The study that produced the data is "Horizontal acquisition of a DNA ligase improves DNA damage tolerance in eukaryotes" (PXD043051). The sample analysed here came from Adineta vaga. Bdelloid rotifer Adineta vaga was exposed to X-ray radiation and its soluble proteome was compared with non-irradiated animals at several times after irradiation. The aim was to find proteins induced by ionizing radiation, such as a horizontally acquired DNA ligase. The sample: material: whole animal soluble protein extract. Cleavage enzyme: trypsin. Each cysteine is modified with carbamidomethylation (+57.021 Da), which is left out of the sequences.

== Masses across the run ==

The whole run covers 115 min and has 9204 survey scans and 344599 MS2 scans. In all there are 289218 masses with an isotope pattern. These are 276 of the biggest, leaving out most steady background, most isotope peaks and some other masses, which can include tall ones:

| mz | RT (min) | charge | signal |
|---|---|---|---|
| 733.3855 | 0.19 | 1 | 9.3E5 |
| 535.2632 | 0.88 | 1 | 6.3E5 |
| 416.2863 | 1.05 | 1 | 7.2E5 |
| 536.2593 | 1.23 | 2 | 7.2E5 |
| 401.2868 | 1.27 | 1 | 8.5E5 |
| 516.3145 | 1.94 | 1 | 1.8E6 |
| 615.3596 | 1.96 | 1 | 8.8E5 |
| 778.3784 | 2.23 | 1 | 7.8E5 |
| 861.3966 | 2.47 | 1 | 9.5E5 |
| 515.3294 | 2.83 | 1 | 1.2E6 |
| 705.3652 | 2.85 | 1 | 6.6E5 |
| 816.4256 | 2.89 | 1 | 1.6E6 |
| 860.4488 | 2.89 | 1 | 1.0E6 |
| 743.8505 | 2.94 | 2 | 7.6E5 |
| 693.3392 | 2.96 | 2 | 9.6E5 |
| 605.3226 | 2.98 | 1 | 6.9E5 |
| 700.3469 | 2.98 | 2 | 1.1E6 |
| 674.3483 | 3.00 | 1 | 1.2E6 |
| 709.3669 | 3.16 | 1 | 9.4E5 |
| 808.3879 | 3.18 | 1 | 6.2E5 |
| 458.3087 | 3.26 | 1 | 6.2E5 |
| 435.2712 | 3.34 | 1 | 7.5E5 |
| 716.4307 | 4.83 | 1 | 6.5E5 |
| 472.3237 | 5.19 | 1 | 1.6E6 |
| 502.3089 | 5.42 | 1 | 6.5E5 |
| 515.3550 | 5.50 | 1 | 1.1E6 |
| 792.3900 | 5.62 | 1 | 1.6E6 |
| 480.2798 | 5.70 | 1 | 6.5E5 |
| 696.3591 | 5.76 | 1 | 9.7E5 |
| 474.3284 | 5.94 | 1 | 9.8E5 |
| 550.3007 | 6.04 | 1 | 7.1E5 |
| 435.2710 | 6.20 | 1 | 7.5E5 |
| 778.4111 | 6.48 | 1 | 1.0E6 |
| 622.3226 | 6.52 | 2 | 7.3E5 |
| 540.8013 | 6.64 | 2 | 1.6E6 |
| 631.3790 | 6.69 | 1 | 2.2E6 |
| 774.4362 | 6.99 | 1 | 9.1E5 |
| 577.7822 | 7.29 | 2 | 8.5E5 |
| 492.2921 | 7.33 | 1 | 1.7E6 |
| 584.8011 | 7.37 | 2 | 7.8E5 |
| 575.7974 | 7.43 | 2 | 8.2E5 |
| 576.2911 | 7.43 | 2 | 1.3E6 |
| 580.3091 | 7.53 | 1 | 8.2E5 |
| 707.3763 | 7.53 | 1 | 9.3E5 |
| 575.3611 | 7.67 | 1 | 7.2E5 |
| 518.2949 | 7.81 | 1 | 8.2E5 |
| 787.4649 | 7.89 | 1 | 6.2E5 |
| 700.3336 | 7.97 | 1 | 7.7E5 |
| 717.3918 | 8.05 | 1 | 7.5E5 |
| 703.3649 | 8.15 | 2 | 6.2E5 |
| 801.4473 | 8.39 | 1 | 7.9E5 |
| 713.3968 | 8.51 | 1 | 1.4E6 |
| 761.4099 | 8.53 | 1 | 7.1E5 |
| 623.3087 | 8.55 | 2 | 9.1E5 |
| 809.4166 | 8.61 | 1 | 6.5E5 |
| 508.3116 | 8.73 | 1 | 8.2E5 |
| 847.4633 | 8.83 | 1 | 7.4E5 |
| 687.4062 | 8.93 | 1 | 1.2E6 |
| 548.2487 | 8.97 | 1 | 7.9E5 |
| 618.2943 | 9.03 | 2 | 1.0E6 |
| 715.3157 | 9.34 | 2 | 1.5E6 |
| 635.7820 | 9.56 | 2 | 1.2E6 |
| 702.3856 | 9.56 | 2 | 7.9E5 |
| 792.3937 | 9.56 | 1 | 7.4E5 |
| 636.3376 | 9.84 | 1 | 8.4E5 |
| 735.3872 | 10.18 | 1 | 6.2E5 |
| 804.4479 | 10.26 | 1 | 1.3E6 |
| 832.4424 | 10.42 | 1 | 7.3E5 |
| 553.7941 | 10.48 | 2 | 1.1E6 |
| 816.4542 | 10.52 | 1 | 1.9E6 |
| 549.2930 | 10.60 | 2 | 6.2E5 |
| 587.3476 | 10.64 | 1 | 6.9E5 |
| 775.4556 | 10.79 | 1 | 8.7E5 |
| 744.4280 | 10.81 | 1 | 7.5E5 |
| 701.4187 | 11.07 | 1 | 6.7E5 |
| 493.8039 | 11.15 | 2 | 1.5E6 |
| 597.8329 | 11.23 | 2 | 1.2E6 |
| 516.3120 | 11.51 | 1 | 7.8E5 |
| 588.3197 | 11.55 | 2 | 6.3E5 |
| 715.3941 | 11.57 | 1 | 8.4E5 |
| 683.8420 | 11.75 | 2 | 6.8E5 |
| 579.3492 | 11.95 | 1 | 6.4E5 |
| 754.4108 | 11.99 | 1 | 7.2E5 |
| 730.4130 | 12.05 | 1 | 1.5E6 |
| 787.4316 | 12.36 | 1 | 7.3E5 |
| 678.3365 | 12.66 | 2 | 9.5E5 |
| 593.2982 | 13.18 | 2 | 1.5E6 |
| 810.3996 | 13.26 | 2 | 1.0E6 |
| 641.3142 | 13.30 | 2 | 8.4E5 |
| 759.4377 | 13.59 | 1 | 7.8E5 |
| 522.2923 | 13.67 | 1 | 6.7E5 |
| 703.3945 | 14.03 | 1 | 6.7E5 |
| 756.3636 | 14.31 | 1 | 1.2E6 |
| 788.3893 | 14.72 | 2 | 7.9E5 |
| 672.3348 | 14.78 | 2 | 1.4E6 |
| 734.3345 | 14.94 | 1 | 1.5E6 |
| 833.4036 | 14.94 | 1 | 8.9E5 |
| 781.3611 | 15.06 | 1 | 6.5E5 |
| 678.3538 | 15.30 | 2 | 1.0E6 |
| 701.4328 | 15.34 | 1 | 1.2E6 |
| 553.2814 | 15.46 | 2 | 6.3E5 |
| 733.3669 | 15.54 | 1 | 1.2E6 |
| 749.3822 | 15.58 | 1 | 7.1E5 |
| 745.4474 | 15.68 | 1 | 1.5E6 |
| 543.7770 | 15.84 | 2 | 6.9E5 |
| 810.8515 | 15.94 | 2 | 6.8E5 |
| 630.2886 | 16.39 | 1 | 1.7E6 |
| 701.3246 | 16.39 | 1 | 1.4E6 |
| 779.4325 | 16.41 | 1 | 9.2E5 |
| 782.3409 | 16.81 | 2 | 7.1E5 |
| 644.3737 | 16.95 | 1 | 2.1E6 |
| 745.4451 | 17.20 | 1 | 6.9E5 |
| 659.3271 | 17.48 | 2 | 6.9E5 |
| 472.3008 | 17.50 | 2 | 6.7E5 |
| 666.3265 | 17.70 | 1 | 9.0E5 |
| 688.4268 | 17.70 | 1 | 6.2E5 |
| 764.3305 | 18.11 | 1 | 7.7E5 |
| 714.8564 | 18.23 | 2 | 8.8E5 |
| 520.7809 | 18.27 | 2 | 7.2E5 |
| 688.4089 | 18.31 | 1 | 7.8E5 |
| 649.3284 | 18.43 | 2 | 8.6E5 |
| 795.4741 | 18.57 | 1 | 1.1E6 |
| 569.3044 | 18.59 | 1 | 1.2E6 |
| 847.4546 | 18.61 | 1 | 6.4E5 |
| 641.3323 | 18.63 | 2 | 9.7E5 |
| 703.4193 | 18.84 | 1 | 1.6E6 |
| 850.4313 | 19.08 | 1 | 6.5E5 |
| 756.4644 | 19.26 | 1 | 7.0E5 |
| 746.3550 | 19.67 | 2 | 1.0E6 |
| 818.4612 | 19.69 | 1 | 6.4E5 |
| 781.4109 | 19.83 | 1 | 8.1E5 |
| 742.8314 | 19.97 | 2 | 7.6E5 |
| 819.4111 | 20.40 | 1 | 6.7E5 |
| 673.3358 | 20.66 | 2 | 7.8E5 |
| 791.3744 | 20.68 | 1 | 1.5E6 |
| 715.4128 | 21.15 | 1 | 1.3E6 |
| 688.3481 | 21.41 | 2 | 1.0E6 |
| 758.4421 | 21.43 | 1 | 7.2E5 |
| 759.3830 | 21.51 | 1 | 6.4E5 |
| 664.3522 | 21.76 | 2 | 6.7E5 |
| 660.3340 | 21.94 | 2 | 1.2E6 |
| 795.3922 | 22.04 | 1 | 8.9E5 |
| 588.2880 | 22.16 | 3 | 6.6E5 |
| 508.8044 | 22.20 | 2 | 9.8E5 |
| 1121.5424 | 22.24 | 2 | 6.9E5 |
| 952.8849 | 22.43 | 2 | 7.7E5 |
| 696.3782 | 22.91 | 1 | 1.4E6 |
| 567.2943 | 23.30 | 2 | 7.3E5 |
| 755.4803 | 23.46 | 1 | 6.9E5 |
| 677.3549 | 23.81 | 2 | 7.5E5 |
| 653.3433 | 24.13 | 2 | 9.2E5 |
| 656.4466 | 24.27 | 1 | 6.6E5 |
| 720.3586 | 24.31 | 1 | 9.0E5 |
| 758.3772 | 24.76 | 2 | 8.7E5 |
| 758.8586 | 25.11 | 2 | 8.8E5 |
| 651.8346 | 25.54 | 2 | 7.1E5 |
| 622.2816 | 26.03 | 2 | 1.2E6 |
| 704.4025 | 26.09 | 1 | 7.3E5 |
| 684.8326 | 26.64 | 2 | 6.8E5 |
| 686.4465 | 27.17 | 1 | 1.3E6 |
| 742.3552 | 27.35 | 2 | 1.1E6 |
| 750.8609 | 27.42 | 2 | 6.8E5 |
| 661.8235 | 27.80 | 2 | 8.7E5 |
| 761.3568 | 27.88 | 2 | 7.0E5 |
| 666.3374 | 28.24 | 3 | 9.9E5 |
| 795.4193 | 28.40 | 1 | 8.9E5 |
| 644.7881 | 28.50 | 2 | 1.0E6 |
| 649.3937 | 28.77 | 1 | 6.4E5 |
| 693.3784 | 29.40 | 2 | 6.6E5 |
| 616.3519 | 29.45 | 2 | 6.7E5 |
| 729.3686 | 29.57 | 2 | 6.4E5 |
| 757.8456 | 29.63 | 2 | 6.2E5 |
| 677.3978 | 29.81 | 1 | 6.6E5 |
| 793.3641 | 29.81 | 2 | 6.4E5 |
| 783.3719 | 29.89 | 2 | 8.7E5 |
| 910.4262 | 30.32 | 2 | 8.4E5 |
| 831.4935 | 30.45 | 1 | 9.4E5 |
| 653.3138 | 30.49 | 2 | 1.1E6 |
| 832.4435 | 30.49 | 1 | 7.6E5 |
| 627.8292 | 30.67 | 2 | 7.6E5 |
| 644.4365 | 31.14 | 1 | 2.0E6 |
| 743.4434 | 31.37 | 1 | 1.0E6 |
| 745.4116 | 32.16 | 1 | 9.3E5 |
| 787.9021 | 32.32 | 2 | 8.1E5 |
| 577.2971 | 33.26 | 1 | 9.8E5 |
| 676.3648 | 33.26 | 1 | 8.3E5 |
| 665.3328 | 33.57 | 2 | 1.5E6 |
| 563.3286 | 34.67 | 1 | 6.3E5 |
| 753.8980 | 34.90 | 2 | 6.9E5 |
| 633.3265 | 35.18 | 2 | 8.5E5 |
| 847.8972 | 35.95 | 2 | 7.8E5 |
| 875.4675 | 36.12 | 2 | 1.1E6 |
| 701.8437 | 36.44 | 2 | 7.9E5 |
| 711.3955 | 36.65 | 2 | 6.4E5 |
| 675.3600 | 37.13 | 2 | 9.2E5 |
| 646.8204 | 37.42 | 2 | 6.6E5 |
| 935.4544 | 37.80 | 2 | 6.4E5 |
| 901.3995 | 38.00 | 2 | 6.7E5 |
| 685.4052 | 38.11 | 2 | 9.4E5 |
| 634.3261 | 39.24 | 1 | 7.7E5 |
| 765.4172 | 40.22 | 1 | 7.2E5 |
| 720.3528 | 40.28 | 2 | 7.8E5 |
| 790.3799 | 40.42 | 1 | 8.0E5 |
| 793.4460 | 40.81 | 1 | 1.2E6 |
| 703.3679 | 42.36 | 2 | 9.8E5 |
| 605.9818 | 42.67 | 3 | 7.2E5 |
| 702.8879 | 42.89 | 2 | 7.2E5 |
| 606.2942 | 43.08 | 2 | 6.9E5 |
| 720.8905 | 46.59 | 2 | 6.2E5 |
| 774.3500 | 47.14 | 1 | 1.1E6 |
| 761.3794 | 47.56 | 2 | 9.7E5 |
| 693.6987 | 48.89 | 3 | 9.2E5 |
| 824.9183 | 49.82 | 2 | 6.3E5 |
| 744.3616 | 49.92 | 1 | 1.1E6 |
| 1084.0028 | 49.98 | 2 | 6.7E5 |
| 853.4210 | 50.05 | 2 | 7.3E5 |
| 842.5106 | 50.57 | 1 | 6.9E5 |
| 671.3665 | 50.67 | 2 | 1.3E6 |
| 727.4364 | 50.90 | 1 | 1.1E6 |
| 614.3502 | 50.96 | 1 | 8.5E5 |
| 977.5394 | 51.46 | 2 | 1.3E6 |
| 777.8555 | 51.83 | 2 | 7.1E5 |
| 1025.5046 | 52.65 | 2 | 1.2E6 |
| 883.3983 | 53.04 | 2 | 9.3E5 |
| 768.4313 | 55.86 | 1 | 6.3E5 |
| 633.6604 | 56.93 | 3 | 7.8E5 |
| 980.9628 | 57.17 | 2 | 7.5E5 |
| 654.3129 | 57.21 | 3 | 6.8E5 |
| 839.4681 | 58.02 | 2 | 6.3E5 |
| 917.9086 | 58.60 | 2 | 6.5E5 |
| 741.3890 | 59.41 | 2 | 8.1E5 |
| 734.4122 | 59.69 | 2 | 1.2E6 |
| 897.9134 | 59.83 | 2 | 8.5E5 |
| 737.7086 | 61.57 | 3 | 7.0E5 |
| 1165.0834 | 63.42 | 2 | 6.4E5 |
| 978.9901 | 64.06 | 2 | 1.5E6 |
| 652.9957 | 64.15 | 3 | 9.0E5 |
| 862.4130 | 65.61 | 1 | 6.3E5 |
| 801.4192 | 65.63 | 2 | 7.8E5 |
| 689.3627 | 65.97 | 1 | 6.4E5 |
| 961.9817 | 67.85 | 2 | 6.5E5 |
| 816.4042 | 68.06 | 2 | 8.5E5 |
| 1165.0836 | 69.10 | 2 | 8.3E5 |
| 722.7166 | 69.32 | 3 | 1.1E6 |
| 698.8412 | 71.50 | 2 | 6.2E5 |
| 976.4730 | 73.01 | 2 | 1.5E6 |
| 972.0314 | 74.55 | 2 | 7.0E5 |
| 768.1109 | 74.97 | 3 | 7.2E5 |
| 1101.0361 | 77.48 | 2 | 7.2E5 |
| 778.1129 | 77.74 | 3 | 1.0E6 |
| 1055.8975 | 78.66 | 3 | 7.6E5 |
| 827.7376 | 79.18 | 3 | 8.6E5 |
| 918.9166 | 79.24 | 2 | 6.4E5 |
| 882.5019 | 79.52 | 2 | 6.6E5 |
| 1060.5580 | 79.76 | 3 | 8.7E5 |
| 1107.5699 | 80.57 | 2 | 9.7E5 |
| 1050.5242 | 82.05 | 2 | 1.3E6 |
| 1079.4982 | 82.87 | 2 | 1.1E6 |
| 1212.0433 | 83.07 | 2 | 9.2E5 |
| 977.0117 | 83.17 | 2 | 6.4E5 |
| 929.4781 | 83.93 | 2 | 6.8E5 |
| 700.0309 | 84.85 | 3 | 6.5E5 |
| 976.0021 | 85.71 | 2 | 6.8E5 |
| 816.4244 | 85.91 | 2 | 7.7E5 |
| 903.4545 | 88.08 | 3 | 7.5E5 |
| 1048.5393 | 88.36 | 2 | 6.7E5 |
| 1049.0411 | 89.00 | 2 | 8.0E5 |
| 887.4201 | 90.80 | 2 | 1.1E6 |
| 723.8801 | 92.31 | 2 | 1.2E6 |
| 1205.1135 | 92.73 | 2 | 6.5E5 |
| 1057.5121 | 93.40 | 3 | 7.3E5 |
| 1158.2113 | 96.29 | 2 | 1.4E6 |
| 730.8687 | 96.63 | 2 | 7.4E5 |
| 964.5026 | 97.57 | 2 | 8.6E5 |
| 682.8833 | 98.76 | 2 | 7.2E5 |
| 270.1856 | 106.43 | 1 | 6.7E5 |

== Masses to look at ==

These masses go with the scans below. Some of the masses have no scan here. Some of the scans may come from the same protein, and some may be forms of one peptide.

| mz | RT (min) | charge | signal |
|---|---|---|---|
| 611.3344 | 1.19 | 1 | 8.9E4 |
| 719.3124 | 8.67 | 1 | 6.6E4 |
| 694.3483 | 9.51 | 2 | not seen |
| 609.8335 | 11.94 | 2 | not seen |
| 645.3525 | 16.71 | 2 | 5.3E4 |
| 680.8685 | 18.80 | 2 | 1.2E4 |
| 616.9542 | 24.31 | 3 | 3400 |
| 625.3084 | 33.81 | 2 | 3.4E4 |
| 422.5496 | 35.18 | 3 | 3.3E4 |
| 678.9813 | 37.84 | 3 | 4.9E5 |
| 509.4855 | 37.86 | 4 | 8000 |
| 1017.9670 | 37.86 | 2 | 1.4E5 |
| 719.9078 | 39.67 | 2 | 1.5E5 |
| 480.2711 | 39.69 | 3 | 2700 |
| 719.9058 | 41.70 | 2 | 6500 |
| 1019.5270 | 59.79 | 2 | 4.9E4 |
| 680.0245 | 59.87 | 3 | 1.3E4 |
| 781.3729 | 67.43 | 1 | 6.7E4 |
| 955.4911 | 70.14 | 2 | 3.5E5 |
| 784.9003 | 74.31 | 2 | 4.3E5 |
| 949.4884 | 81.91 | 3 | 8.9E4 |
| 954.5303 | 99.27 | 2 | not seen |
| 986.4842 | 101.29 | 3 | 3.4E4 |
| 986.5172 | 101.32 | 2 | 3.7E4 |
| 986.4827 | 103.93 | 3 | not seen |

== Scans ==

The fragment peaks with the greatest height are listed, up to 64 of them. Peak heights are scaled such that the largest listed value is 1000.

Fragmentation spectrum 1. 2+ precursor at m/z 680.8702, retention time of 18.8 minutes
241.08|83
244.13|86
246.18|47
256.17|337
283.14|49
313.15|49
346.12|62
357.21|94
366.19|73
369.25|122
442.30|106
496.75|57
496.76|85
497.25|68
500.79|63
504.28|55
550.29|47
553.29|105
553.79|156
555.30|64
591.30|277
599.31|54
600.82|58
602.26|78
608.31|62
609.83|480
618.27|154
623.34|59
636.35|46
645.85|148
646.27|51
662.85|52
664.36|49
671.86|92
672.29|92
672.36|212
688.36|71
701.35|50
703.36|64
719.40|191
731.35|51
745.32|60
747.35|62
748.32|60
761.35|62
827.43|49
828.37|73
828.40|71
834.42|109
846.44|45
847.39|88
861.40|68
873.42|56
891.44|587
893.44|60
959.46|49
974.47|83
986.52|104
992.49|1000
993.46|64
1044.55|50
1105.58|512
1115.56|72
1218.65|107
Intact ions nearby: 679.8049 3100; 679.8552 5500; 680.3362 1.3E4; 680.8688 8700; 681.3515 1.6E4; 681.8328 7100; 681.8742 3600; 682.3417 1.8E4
Peak assignments:
- y2, 246.18
- y5, 591.30
- y6, 719.40
- y7, 834.42
- y8, 891.44
- y9, 992.49
- y9^2, 496.75
- y10, 1105.58
- y10^2, 553.29
- y11, 1218.65
- y11^2, 609.83
- b3, 256.17
- b4, 369.25
- b10, 986.52
- b11, 1115.56
- y3-18, 357.21
- y8-18, 873.42
- y9-18, 974.47
- y11-18^2, 600.82
- y12-18^2, 636.35
- b12-17^2, 599.31
- parent-18^2, 671.86
- parent-17^2, 672.36
- internal DK, 244.13
Candidates:
  AAILTGDKSEEVK, probability 0.99

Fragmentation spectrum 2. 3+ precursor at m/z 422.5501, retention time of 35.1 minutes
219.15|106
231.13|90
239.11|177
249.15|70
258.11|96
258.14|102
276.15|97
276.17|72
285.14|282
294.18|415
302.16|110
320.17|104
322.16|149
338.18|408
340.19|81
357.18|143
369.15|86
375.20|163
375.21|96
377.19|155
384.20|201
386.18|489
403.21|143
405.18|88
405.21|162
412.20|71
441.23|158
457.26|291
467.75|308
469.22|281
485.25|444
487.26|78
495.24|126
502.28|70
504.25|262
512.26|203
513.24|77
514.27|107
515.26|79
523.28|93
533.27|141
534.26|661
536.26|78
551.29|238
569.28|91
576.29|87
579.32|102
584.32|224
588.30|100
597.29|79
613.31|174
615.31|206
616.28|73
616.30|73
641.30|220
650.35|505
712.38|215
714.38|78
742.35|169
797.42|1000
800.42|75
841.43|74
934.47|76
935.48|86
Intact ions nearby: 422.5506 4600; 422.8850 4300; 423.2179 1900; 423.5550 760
Peak assignments:
- y2, 294.18
- y4, 551.29
- y4^2, 276.15
- y5, 650.35
- y6, 797.42
- y7, 934.47
- y7^2, 467.75
- b4, 469.22
- b5, 616.30
- y2-18, 276.17
- y3-18, 405.21
- y4-18, 533.27
- y4-17, 534.26
- a4, 441.23
- a5, 588.30
- internal VTH-18, 320.17
- internal VTH, 338.18
- internal VQE, 357.18
- internal HFV, 384.20
- internal THF, 386.18
- internal QEF, 405.18
- internal VTHF, 485.25
- internal FVQE, 504.25
- internal HFVQ, 512.26
- y7 M+1, 935.48
Candidates:
  MVTHFVQEFK, probability 0.99

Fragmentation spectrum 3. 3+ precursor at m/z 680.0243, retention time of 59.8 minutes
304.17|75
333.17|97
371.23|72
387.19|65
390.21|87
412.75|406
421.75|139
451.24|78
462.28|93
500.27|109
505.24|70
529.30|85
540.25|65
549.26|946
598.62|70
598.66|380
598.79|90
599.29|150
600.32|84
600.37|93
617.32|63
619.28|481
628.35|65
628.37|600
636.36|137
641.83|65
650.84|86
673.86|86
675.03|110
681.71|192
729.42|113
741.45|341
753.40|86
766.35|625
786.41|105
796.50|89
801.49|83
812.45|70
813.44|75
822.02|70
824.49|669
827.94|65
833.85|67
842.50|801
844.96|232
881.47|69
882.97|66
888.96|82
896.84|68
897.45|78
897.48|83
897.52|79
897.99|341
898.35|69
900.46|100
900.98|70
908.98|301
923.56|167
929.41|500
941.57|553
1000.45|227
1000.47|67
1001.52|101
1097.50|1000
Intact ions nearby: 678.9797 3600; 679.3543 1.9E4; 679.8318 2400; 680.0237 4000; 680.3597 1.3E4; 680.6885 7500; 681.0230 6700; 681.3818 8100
Peak assignments:
- y3, 390.21
- y4, 505.24
- y5, 619.28
- y6, 766.35
- y7, 929.41
- y8, 1000.45
- y9, 1097.50
- y9^2, 549.26
- y10^2, 598.79
- b5, 529.30
- b6, 628.37
- b7, 741.45
- b7^2, 371.23
- b8, 842.50
- b8^2, 421.75
- b9, 941.57
- y9-18^2, 540.25
- b8-18, 824.49
- b8-18^2, 412.75
- b9-18, 923.56
- b9-18^2, 462.28
- b12-17^2, 628.35
- a6, 600.37
- internal SEAV, 387.19
Candidates:
  KISEAVITVPAYFNDSQR, probability 0.99

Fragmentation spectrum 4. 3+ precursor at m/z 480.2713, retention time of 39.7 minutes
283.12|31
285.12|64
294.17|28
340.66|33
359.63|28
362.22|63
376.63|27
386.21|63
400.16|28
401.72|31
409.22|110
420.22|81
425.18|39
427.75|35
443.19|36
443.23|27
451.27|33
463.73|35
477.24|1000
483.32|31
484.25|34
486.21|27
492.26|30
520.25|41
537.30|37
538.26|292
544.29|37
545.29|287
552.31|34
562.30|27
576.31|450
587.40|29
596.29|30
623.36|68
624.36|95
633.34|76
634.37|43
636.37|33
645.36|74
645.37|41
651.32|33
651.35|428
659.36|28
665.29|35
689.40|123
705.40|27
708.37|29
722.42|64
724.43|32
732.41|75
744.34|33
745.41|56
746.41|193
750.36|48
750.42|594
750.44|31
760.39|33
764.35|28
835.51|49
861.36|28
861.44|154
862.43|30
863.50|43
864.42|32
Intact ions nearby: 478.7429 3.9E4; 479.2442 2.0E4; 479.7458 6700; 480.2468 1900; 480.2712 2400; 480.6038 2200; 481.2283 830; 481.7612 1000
Peak assignments:
- y4, 420.22
- y5, 477.24
- y6, 576.31
- y7, 689.40
- b4, 409.22
- b5, 538.26
- b6, 651.35
- b7, 750.42
- b8, 863.50
- b5-18, 520.25
- b6-18, 633.34
- b7-18, 732.41
- a6, 623.36
- a7, 722.42
- a8, 835.51
Candidates:
  ASIHEIVLVGGSTR, probability 0.99

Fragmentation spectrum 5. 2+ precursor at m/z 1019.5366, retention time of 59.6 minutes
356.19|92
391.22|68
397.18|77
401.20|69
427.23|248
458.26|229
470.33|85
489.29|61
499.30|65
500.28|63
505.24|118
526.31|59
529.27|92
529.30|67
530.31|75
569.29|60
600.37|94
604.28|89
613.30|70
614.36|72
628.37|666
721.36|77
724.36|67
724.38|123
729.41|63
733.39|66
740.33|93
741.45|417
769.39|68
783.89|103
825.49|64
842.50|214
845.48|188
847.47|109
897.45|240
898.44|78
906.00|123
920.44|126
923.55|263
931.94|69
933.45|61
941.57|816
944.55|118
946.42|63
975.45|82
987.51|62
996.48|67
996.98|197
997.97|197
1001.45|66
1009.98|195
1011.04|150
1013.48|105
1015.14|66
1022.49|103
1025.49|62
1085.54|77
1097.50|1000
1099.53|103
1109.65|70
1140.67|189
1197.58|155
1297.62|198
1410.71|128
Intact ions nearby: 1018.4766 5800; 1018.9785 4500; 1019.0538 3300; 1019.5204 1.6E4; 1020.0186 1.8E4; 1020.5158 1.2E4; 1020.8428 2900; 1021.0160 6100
The same neutral mass as scan 3, in a different charge state and at about the same time. Shared peaks include scan 3's b5, b6, b7, b8, b9, y4 and y9.
Peak assignments:
- y4, 505.24
- y9, 1097.50
- y11, 1297.62
- y12, 1410.71
- b4, 458.26
- b5, 529.30
- b6, 628.37
- b7, 741.45
- b8, 842.50
- b9, 941.57
- b11, 1109.65
- b9-18, 923.55
- parent-17^2, 1011.04
- internal ISEA, 401.20
Candidates:
  KISEAVITVPAYFNDSQR, probability 0.90

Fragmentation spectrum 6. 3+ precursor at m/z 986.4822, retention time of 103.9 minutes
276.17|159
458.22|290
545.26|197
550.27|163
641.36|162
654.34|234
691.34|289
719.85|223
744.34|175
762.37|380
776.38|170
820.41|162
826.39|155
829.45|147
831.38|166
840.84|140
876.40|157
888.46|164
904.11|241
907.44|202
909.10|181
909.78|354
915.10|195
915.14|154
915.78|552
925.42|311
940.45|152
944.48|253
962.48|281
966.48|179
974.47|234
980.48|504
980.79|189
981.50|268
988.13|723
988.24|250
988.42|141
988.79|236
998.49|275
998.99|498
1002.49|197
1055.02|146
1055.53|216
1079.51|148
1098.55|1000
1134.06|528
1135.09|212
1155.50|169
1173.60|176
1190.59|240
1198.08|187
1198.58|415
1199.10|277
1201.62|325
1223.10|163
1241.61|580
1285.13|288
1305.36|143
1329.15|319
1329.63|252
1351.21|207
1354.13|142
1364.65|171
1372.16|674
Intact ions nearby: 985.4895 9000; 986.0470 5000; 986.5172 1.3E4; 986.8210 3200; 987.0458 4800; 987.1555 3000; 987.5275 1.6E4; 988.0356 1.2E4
Peak assignments:
- y2, 276.17
- y8, 1002.49
- y12^2, 719.85
- y13^2, 776.38
- y17^2, 998.49
- y18^2, 1055.02
- y19^2, 1098.55
- y20^2, 1134.06
- y21^2, 1198.08
- y22^2, 1241.61
- y23^2, 1285.13
- y25^2, 1372.16
- y25^3, 915.10
- b7, 691.34
- b8, 762.37
- b10, 962.48
- b5-18, 458.22
- b6-18, 545.26
- b8-18, 744.34
- b9-18, 831.38
- b10-18, 944.48
- parent-18^3, 980.48
- y17^2 M+1, 998.99
- y18^2 M+1, 1055.53
- y21^2 M+1, 1198.58
Candidates:
  TLSSSSQASLEIDSLHEGIDFYSTITR, probability 0.90

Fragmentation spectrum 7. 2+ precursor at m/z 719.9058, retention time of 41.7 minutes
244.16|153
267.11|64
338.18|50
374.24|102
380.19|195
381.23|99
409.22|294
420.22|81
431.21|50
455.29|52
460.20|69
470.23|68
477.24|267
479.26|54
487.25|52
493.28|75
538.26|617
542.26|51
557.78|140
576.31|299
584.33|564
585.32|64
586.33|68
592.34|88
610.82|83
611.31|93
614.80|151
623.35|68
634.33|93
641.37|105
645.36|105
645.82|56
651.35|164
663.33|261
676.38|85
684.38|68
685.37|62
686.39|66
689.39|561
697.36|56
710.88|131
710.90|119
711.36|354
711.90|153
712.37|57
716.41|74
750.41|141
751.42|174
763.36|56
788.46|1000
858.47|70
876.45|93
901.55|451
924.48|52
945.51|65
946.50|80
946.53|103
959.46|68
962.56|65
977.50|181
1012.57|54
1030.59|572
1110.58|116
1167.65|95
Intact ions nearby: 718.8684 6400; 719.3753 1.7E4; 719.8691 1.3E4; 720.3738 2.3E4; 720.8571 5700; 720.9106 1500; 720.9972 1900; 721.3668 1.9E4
Same neutral mass as scan 4, at another charge, but 2 min later. Recurring here: scan 4's b4, b5, b6, b7, y4, y5, y6 and y7.
Peak assignments:
- y4, 420.22
- y5, 477.24
- y6, 576.31
- y7, 689.39
- y8, 788.46
- y9, 901.55
- y10, 1030.59
- y11, 1167.65
- y11^2, 584.33
- y13^2, 684.38
- b4, 409.22
- b5, 538.26
- b6, 651.35
- b7, 750.41
- b9, 962.56
- y10-18, 1012.57
- a3, 244.16
- a4, 381.23
- a6, 623.35
- parent-18^2, 710.90
- internal HE, 267.11
- internal SIH, 338.18
- internal IHE, 380.19
- internal EIVL, 455.29
- internal HEIV, 479.26
- internal IHEI, 493.28
Candidates:
  ASIHEIVLVGGSTR, probability 0.99

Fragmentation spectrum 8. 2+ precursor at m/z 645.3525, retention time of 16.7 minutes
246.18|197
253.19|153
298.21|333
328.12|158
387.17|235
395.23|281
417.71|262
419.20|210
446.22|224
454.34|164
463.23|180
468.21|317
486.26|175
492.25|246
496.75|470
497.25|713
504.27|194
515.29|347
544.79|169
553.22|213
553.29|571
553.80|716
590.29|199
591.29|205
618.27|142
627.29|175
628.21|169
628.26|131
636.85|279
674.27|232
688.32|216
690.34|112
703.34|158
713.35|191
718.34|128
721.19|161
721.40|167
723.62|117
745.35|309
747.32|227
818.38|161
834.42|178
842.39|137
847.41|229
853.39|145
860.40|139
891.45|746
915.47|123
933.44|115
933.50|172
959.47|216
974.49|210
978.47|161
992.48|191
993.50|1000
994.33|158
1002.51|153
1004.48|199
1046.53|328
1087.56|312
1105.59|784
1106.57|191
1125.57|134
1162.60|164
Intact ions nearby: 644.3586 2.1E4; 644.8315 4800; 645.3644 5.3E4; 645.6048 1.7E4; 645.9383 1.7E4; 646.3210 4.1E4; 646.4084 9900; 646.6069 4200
Relative to scan 1, this peptide measures about 71.04 Da lighter. Shared peaks include that scan's y2, y5, y7, y8, y9, y9^2, y10 and y10^2. Shifted by that mass: that scan's b4 to 298.21 (b3 here), b10 to 915.47 (b9 here).
Peak assignments:
- y2, 246.18
- y4, 504.27
- y5, 591.29
- y7, 834.42
- y7^2, 417.71
- y8, 891.45
- y8^2, 446.22
- y9, 992.48
- y9^2, 496.75
- y10, 1105.59
- y10^2, 553.29
- b3, 298.21
- b9, 915.47
- y4-18, 486.26
- y9-18, 974.49
- y10-18, 1087.56
- b11-18, 1125.57
- y10^2 M+1, 553.80
Candidates:
  AILTGDKSEEVK, probability 0.99

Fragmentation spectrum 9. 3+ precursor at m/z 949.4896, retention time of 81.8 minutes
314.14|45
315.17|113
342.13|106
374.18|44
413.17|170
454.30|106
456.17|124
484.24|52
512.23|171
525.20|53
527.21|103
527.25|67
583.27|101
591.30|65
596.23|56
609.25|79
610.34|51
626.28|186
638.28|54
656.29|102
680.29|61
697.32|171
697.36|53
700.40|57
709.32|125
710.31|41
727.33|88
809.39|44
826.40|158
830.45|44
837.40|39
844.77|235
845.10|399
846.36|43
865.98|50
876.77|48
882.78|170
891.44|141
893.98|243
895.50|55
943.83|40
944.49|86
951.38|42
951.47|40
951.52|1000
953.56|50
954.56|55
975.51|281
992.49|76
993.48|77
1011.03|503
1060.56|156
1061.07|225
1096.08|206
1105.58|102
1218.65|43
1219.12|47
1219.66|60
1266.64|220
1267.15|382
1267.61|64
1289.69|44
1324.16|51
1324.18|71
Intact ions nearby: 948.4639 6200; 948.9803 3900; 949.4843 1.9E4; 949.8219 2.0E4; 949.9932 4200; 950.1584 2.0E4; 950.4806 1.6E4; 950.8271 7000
Against scan 1, the neutral mass is about 1485.72 Da heavier. The peaks in common include that scan's y5, y8, y9, y10 and y11.
Peak assignments:
- y5, 591.30
- y8, 891.44
- y9, 992.49
- y10, 1105.58
- y11, 1218.65
- y12, 1289.69
- y18^2, 893.98
- y19^2, 975.51
- y20^2, 1011.03
- y21^2, 1060.56
- y22^2, 1096.08
- y25^2, 1266.64
- y25^3, 844.77
- y26^3, 882.78
- b3, 315.17
- b5, 527.25
- b6, 656.29
- b7, 727.33
- b8, 826.40
- b6-18, 638.28
- b7-18, 709.32
- internal PDE, 342.13
- internal PDEA, 413.17
- internal NPDE, 456.17
- internal PDEAV, 512.23
- internal PDEAVA, 583.27
- y25^3 M+1, 845.10
- y9 M+1, 993.48
- y21^2 M+1, 1061.07
- y11 M+1, 1219.66
- y25^2 M+1, 1267.15
Candidates:
  SINPDEAVAYGAAVQAAILTGDKSEEVK, probability 0.90

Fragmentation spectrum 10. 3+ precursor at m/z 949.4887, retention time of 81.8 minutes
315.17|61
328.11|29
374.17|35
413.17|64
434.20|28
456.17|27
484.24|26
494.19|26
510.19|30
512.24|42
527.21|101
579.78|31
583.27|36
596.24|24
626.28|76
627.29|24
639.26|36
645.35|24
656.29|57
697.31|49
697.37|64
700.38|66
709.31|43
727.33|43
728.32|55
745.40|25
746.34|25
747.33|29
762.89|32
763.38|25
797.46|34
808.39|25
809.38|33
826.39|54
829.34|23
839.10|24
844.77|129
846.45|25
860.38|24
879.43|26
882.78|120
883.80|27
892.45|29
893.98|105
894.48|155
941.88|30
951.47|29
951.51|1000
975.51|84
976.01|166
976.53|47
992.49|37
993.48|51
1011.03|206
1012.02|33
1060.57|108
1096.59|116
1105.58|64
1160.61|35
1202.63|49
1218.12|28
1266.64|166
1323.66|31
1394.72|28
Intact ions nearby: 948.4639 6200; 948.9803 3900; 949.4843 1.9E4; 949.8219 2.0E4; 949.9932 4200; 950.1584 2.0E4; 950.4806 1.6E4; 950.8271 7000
Same precursor as scan 9 and at about the same time. The peaks in common include that scan's y10, y18^2, y19^2, y20^2, y21^2, y25^2, y25^3 and y26^3.
Peak assignments:
- y9, 992.49
- y10, 1105.58
- y12^2, 645.35
- y18^2, 893.98
- y19^2, 975.51
- y20^2, 1011.03
- y21^2, 1060.57
- y23^2, 1160.61
- y24^2, 1218.12
- y25^2, 1266.64
- y25^3, 844.77
- y26^2, 1323.66
- y26^3, 882.78
- b3, 315.17
- b6, 656.29
- b7, 727.33
- b8, 826.39
- b6-17, 639.26
- b7-18, 709.31
- b8-18, 808.39
- b8-17, 809.38
- b9-18, 879.43
- internal PDEA, 413.17
- internal NPDE, 456.17
- internal PDEAV, 512.24
- internal PDEAVA, 583.27
- y18^2 M+1, 894.48
- y19^2 M+1, 976.01
Candidates:
  SINPDEAVAYGAAVQAAILTGDKSEEVK, probability 0.90

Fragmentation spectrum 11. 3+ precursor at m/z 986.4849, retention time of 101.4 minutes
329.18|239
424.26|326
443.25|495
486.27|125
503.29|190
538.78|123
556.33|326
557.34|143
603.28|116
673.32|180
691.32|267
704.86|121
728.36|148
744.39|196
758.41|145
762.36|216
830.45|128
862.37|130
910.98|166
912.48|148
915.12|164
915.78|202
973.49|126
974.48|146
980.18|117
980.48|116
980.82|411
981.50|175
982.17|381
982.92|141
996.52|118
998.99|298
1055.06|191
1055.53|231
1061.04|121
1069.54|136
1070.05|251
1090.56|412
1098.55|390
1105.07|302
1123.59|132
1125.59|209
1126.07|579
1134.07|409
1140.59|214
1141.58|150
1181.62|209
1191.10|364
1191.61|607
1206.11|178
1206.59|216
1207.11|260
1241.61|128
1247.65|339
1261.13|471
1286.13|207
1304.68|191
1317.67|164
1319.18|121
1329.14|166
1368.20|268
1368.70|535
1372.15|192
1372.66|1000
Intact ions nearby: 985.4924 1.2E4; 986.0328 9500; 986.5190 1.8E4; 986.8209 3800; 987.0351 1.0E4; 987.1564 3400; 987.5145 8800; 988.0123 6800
Same precursor as scan 6, but 3 min earlier. The peaks in common include that scan's b7, b8, y19^2, y20^2, y22^2 and y25^2.
Peak assignments:
- y19^2, 1098.55
- y20^2, 1134.07
- y22^2, 1241.61
- y25^2, 1372.15
- b7, 691.32
- b8, 762.36
- b7-18, 673.32
- parent-18^3, 980.48
- parent-17^3, 980.82
Candidates:
  TLSSSSQASLEIDSLHEGIDFYSTITR, probability 0.60

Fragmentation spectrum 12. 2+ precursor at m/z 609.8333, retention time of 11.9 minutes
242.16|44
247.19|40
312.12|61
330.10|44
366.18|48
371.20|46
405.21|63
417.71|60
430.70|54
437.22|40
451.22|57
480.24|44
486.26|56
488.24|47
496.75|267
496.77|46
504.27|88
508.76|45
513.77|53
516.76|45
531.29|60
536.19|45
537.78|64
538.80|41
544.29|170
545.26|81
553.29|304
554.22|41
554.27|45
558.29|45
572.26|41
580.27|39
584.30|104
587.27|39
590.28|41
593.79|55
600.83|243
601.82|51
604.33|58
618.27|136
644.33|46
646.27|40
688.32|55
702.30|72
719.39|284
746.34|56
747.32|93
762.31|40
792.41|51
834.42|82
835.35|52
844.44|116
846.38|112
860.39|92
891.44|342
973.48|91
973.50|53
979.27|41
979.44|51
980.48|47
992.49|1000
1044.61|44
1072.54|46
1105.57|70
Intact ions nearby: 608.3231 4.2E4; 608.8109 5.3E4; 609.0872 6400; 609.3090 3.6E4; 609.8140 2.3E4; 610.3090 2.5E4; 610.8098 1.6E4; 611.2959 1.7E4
Compared with scan 8, the neutral mass is about 71.04 Da lighter. Shared peaks include that scan's y4, y7, y7^2, y8, y9, y9^2, y10 and y10^2. Moved by the same mass: scan 8's b9 to 844.44 (b8 here).
Peak assignments:
- y4, 504.27
- y6, 719.39
- y7, 834.42
- y7^2, 417.71
- y8, 891.44
- y9, 992.49
- y9^2, 496.75
- y10, 1105.57
- y10^2, 553.29
- b8, 844.44
- b9, 973.48
- b10, 1072.54
- y4-18, 486.26
- y8-18^2, 437.22
- y9-17^2, 488.24
- y10-18^2, 544.29
- parent-18^2, 600.83
Candidates:
  ILTGDKSEEVK, probability 0.99

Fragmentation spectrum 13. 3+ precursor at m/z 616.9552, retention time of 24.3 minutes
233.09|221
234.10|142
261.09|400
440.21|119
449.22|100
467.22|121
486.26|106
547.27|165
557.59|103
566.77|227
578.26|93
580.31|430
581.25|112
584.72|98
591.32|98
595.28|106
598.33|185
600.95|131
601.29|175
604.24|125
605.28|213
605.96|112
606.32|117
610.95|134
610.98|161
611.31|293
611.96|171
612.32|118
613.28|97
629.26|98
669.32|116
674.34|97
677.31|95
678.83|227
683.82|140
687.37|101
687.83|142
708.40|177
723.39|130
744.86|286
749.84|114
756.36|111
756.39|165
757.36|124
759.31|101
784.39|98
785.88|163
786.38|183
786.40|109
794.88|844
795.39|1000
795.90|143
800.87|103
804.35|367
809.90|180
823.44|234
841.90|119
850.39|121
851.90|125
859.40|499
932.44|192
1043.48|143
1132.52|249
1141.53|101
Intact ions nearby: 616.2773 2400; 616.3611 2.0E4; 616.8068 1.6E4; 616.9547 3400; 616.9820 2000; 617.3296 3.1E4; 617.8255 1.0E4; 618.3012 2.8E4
Peak assignments:
- y6, 804.35
- y7, 932.44
- y9, 1132.52
- y9^2, 566.77
- y13^2, 794.88
- y14^2, 859.40
- b2, 261.09
- b5, 604.24
- y8-18, 1043.48
- y11-17^2, 678.83
- y13-18^2, 785.88
- y13-17^2, 786.38
- y14-18^2, 850.39
- a2, 233.09
- parent-18^3, 610.95
- y13^2 M+1, 795.39
Candidates:
  METNQLAEKDEFEHK, probability 0.85

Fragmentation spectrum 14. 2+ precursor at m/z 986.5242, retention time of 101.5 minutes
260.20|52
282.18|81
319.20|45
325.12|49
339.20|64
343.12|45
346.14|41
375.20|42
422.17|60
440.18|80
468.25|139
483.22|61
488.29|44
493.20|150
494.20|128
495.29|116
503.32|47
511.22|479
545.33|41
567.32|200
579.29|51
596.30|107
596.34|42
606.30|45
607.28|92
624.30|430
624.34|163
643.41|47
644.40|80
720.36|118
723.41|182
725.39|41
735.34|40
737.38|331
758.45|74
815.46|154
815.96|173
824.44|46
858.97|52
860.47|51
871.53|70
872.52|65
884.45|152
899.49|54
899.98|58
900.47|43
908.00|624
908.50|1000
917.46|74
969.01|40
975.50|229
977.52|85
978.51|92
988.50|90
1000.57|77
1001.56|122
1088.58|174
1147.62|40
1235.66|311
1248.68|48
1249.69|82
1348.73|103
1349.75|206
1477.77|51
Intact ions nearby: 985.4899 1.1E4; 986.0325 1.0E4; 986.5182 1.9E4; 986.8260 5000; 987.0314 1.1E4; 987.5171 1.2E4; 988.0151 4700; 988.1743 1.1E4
Peak assignments:
- y2, 260.20
- y5, 545.33
- y6, 644.40
- y8, 872.52
- y9, 1001.56
- y11, 1249.69
- y12, 1348.73
- y13, 1477.77
- y16^2, 908.50
- b5, 495.29
- b6, 624.34
- b7, 723.41
- b8, 824.44
- y16-18^2, 899.49
- y16-17^2, 899.98
- a6, 596.34
- parent-18^2, 977.52
- internal PQI, 339.20
- internal PQIE, 468.25
- internal PQIEV, 567.32
Candidates:
  GVPQIEVTFEIDVDGILK, probability 0.90

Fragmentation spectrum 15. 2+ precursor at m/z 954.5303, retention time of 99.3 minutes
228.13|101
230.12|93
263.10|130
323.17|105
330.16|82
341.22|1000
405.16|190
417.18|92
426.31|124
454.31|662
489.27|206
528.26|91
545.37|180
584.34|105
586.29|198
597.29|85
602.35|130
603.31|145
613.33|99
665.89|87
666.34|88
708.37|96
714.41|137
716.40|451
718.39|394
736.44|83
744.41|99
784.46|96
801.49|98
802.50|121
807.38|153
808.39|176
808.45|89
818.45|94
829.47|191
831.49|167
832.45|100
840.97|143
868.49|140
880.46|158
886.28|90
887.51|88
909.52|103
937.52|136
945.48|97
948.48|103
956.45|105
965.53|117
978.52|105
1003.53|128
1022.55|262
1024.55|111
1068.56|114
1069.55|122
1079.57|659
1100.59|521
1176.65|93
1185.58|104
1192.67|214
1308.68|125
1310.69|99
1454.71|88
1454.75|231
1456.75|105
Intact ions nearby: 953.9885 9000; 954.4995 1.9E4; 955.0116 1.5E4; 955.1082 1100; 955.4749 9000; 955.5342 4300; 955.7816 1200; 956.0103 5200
Peak assignments:
- y5, 545.37
- y9, 965.53
- y10, 1022.55
- y11, 1079.57
- y12, 1192.67
- y14, 1454.75
- y16^2, 840.97
- b2, 228.13
- b3, 341.22
- b4, 454.31
- b6, 716.40
- b7, 829.47
- y16-17^2, 832.45
- b5-17, 584.34
- b8-18, 868.49
- a4, 426.31
- internal FD, 263.10
- internal LIFD, 489.27
Candidates:
  NILIFDLGGGTFDVSVLK, probability 0.90

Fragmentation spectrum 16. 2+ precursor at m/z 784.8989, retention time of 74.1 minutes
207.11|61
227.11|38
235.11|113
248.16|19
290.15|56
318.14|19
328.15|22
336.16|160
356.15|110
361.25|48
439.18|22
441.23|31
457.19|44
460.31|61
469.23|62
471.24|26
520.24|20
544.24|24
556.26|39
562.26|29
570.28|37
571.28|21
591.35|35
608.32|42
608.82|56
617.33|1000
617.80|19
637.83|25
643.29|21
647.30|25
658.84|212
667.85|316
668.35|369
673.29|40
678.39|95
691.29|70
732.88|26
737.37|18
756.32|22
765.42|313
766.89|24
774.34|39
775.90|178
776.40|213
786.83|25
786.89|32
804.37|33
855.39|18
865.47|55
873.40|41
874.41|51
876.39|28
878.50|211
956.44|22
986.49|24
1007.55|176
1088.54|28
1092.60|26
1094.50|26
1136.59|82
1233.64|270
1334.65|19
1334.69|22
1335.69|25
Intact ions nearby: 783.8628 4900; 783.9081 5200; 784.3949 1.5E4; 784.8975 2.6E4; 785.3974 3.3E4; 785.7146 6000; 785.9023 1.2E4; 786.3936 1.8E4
Peak assignments:
- y2, 248.16
- y3, 361.25
- y4, 460.31
- y5, 591.35
- y6, 678.39
- y7, 765.42
- y8, 878.50
- y9, 1007.55
- y10, 1136.59
- y11, 1233.64
- y11^2, 617.33
- y12, 1334.69
- y12^2, 667.85
- b2, 235.11
- b3, 336.16
- b5, 562.26
- b6, 691.29
- b7, 804.37
- y11-18^2, 608.32
- y12-18^2, 658.84
- y13-17^2, 732.88
- b3-18, 318.14
- b5-18, 544.24
- b6-18, 673.29
- b8-18, 873.40
- a2, 207.11
- parent-18^2, 775.90
- internal TPE, 328.15
- internal PEE, 356.15
- internal TPEE, 457.19
- internal PEEI, 469.23
- internal PEEIS, 556.26
- y11-18^2 M+1, 608.82
- y12^2 M+1, 668.35
- parent-18^2 M+1, 776.40
- y12 M+1, 1335.69
Candidates:
  SFTPEEISSMVLTK, probability 0.99

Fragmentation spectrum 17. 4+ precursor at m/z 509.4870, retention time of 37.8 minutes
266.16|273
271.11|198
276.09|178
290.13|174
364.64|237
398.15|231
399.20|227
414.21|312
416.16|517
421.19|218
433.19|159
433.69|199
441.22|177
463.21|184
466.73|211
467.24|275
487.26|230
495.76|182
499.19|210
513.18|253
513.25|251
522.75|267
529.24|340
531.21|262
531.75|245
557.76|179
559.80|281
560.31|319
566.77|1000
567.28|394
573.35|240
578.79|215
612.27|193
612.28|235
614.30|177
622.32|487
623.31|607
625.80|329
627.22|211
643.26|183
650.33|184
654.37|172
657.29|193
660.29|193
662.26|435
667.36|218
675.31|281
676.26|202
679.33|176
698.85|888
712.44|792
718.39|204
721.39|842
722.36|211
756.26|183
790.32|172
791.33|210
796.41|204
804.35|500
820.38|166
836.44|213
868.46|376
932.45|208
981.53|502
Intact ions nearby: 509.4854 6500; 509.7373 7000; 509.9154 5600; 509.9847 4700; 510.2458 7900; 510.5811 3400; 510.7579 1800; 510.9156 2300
Compared with scan 13, the neutral mass is about 186.08 Da heavier. Shared peaks include scan 13's y6, y7 and y9^2. Shifted by that mass: that scan's b5 to 790.32 (b6 here).
Peak assignments:
- y6, 804.35
- y7, 932.45
- y7^2, 466.73
- y9^2, 566.77
- y10^2, 623.31
- b5, 662.26
- b6, 790.32
- y2-18, 266.16
- y9-18^2, 557.76
- y10-18^2, 614.30
- a2, 290.13
Candidates:
  WMETNQLAEKDEFEHK, probability 0.90

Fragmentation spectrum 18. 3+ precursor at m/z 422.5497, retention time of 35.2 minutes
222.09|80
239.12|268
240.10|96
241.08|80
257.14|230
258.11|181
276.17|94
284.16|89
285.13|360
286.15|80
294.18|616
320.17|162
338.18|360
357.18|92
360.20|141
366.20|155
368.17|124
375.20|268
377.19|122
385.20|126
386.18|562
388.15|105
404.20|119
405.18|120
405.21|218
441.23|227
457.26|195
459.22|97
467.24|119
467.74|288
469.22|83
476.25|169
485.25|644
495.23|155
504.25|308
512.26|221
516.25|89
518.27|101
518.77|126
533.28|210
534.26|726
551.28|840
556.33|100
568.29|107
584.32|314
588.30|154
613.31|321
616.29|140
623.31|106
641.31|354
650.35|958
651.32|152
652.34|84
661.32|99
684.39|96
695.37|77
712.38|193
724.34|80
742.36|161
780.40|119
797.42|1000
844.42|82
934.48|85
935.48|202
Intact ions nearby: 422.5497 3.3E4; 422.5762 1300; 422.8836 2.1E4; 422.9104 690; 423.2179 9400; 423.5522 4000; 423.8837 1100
Same precursor as scan 2 and at about the same time. The peaks in common include scan 2's b4, b5, y2, y4, y5, y6, y7 and y7^2.
Peak assignments:
- y2, 294.18
- y4, 551.28
- y5, 650.35
- y6, 797.42
- y7, 934.48
- y7^2, 467.74
- y8^2, 518.27
- b4, 469.22
- b5, 616.29
- y2-18, 276.17
- y3-18, 405.21
- y4-18, 533.28
- y4-17, 534.26
- y6-17, 780.40
- y7-17^2, 459.22
- a4, 441.23
- a5, 588.30
- internal VTH-18, 320.17
- internal VTH, 338.18
- internal VQE, 357.18
- internal THF-18, 368.17
- internal FVQ, 375.20
- internal THF, 386.18
- internal QEF, 405.18
- internal VTHF, 485.25
- internal FVQE, 504.25
- internal HFVQ, 512.26
- y8^2 M+1, 518.77
Candidates:
  MVTHFVQEFK, probability 0.99

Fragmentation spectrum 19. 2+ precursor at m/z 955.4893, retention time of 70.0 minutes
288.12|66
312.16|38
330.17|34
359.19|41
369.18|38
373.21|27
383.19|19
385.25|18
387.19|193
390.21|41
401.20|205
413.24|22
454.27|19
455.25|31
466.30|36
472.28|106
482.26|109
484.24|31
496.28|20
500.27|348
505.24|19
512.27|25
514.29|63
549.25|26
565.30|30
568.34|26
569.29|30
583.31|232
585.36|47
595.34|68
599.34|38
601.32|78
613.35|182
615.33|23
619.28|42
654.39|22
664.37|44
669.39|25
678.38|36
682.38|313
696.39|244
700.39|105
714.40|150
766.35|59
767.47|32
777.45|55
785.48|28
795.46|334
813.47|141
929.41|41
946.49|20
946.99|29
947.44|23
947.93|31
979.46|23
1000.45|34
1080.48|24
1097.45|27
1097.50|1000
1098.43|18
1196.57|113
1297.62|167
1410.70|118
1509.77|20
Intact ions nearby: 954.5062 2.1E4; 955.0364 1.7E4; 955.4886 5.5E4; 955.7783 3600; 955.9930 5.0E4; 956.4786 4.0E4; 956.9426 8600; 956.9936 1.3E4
Compared with scan 3, this peptide measures about 128.09 Da lighter. Recurring here: that scan's y3, y4, y5, y6, y7, y8, y9 and y9^2. Shifted by that mass: scan 3's b5 to 401.20 (b4 here), b7 to 613.35 (b6 here), b8 to 714.40 (b7 here), b9 to 813.47 (b8 here).
Peak assignments:
- y3, 390.21
- y4, 505.24
- y5, 619.28
- y6, 766.35
- y7, 929.41
- y8, 1000.45
- y9, 1097.50
- y9^2, 549.25
- y10, 1196.57
- y11, 1297.62
- y12, 1410.70
- y13, 1509.77
- b3, 330.17
- b4, 401.20
- b5, 500.27
- b6, 613.35
- b7, 714.40
- b8, 813.47
- y9-17, 1080.48
- b3-18, 312.16
- b4-18, 383.19
- b5-18, 482.26
- b6-18, 595.34
- b7-18, 696.39
- b8-18, 795.46
- a4, 373.21
- a5, 472.28
- a6, 585.36
- a8, 785.48
- parent-18^2, 946.49
- internal SEA, 288.12
- internal AVIT, 385.25
- internal SEAV, 387.19
- internal EAVI, 413.24
- parent-18^2 M+1, 946.99
Candidates:
  ISEAVITVPAYFNDSQR, probability 0.99

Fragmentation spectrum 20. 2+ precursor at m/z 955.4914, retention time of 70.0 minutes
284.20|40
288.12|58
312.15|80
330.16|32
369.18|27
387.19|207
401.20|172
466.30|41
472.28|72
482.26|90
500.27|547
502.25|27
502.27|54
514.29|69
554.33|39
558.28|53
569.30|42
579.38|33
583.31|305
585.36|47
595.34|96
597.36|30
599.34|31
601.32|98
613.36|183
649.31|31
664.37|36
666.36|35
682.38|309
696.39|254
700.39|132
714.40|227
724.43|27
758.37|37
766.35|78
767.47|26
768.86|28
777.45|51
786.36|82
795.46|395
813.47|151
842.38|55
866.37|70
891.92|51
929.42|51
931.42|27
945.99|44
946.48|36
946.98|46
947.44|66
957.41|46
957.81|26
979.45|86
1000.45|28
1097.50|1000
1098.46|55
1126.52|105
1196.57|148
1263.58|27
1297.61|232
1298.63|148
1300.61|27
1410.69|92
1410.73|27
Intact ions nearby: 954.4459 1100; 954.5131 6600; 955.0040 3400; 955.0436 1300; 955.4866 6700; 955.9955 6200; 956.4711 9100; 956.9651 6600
The same precursor as scan 19 and at about the same time. The peaks in common include that scan's b8, y6, y7, y8, y9, y10, y11 and y12.
Peak assignments:
- y6, 766.35
- y7, 929.42
- y8, 1000.45
- y9, 1097.50
- y10, 1196.57
- y11, 1297.61
- y11^2, 649.31
- y12, 1410.69
- b3, 330.16
- b4, 401.20
- b5, 500.27
- b6, 613.36
- b7, 714.40
- b8, 813.47
- b3-18, 312.15
- b5-18, 482.26
- b6-18, 595.34
- b7-18, 696.39
- b8-18, 795.46
- a5, 472.28
- a6, 585.36
- parent-18^2, 946.48
- parent-17^2, 946.98
- internal AVI, 284.20
- internal SEA, 288.12
- internal SEAV, 387.19
Candidates:
  ISEAVITVPAYFNDSQR, probability 0.99

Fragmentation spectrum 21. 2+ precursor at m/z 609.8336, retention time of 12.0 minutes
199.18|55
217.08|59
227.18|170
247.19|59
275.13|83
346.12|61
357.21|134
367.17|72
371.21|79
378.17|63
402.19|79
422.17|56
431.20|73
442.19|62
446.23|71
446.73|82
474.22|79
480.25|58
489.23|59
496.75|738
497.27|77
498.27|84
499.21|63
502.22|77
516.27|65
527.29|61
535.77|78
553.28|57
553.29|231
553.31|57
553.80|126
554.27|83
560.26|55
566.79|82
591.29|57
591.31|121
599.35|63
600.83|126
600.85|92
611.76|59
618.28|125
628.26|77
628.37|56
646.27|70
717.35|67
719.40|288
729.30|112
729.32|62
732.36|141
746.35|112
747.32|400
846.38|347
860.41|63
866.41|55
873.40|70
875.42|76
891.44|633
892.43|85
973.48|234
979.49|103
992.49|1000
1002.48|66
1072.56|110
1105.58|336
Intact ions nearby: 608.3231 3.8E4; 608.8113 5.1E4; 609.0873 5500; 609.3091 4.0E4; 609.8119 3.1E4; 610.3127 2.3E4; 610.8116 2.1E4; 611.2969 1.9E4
Same precursor as scan 12 and at about the same time. The peaks in common include scan 12's b9, b10, y6, y8, y9, y9^2, y10 and y10^2.
Peak assignments:
- y5, 591.31
- y6, 719.40
- y8, 891.44
- y8^2, 446.23
- y9, 992.49
- y9^2, 496.75
- y10, 1105.58
- y10^2, 553.29
- b2, 227.18
- b6, 628.37
- b9, 973.48
- b10, 1072.56
- y3-18, 357.21
- a2, 199.18
- parent-18^2, 600.83
- internal SE, 217.08
Candidates:
  ILTGDKSEEVK, probability 0.99

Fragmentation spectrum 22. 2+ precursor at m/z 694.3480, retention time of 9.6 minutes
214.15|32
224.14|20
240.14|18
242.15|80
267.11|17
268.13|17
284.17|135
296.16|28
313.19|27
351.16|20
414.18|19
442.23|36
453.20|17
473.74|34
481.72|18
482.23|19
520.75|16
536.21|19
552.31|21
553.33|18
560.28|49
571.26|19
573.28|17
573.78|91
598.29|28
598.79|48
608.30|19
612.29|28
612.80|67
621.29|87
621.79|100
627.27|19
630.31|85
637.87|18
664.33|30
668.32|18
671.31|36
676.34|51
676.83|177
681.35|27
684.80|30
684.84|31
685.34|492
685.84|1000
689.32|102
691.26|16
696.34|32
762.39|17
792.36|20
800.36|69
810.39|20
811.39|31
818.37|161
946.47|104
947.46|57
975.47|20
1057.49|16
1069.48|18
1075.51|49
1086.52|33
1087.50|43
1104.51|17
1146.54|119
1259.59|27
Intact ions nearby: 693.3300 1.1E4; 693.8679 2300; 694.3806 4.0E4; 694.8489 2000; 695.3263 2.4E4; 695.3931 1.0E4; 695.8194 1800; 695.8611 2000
Peak assignments:
- y2, 284.17
- y4, 560.28
- y5, 689.32
- y6, 818.37
- y7, 946.47
- y7^2, 473.74
- y8, 1075.51
- y9, 1146.54
- y9^2, 573.78
- y10^2, 630.31
- b2, 242.15
- b3, 313.19
- b4, 442.23
- b8, 975.47
- b9, 1104.51
- b10^2, 621.29
- y5-18, 671.31
- y6-18, 800.36
- y8-18, 1057.49
- y10-17^2, 621.79
- b2-18, 224.14
- b3-17, 296.16
- b5-18, 552.31
- b6-18, 681.35
- b7-18, 810.39
- b7-17, 811.39
- b9-18, 1086.52
- b9-17, 1087.50
- b10-18^2, 612.29
- a2, 214.15
- parent-18^2, 685.34
- parent-17^2, 685.84
- internal EH, 267.11
- internal FEH, 414.18
Candidates:
  QLAEKEEFEHK, probability 0.99

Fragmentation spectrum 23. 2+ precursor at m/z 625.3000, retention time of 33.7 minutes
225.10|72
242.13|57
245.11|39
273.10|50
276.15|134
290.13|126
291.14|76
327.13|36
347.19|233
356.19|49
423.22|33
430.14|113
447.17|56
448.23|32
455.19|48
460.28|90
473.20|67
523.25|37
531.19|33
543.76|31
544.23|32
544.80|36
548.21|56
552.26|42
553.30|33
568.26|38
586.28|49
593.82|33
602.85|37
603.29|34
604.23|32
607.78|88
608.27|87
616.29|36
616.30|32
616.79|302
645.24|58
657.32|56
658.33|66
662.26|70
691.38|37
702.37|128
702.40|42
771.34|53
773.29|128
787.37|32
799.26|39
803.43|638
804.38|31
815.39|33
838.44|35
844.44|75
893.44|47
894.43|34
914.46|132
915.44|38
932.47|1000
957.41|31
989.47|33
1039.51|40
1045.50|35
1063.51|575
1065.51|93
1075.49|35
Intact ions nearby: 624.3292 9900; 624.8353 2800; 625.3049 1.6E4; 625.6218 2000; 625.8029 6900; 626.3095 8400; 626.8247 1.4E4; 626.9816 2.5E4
Peak assignments:
- y2, 276.15
- y3, 347.19
- y4, 460.28
- y6, 702.37
- y7, 803.43
- y8, 932.47
- y9, 1063.51
- b3, 447.17
- b4, 548.21
- b5, 662.26
- y8-18, 914.46
- y8-17, 915.44
- y9-18, 1045.50
- y9-18^2, 523.25
- b5-17, 645.24
- b6-17, 773.29
- b8-17, 957.41
- a2, 290.13
- parent-18^2, 616.29
- parent-17^2, 616.79
- internal NQL, 356.19
- internal ETNQ, 473.20
Candidates:
  WMETNQLAEK, probability 0.99

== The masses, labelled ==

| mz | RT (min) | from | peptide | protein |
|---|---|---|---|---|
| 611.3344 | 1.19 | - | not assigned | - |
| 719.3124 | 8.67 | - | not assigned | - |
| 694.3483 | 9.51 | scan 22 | QLAEKEEFEHK | a variant or close relative of Heat shock protein 70 (A0A815IB00) |
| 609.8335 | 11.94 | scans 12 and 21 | ILTGDKSEEVK | a variant or close relative of Heat shock protein 70 (A0A815IB00) |
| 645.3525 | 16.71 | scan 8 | AILTGDKSEEVK | a variant or close relative of Heat shock protein 70 (A0A815IB00) |
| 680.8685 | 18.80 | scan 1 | AAILTGDKSEEVK | a variant or close relative of Heat shock protein 70 (A0A815IB00) |
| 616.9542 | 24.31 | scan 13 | METNQLAEKDEFEHK | a variant or close relative of Heat shock protein 70 (A0A815IB00) |
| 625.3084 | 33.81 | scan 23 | WMETNQLAEK | a variant or close relative of Heat shock protein 70 (A0A815IB00) |
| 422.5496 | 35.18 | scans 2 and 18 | MVTHFVQEFK | a variant or close relative of Heat shock protein 70 (A0A815IB00) |
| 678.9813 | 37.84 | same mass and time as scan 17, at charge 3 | WMETNQLAEKDEFEHK | a variant or close relative of Heat shock protein 70 (A0A815IB00) |
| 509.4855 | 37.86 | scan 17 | WMETNQLAEKDEFEHK | a variant or close relative of Heat shock protein 70 (A0A815IB00) |
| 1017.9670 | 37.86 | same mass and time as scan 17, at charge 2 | WMETNQLAEKDEFEHK | a variant or close relative of Heat shock protein 70 (A0A815IB00) |
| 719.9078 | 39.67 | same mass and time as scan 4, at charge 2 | ASIHEIVLVGGSTR | a variant or close relative of Heat shock protein 70 (A0A815IB00) |
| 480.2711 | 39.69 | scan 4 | ASIHEIVLVGGSTR | a variant or close relative of Heat shock protein 70 (A0A815IB00) |
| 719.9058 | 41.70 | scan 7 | ASIHEIVLVGGSTR | a variant or close relative of Heat shock protein 70 (A0A815IB00) |
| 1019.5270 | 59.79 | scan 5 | KISEAVITVPAYFNDSQR | a variant or close relative of Heat shock protein 70 (A0A815IB00) |
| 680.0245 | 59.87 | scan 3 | KISEAVITVPAYFNDSQR | a variant or close relative of Heat shock protein 70 (A0A815IB00) |
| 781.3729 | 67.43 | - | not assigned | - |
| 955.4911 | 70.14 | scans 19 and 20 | ISEAVITVPAYFNDSQR | a variant or close relative of Heat shock protein 70 (A0A815IB00) |
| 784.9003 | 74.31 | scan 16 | SFTPEEISSMVLTK | a variant or close relative of Heat shock protein 70 (A0A815IB00) |
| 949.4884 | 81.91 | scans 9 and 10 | SINPDEAVAYGAAVQAAILTGDKSEEVK | a variant or close relative of Heat shock protein 70 (A0A815IB00) |
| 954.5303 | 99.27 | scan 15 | NILIFDLGGGTFDVSVLK | a variant or close relative of Heat shock protein 70 (A0A815IB00) |
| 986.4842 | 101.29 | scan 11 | TLSSSSQASLEIDSLHEGIDFYSTITR (uncertain) | a variant or close relative of Heat shock protein 70 (A0A815IB00), if the peptide is right |
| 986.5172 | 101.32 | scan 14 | GVPQIEVTFEIDVDGILK | a variant or close relative of Heat shock protein 70 (A0A815IB00) |
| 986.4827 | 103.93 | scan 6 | TLSSSSQASLEIDSLHEGIDFYSTITR | a variant or close relative of Heat shock protein 70 (A0A815IB00) |

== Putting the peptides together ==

- Scans 1, 2, 3, 4, 5, 6, 7, 8, 9, 10, 12, 13, 14, 15, 16, 17, 18, 19, 20, 21, 22 and 23: 16 peptides of Heat shock protein 70 (XAT740_LOCUS32156, A0A815IB00, Adineta ricciae) or of its close relatives. Scan 11 may belong here too.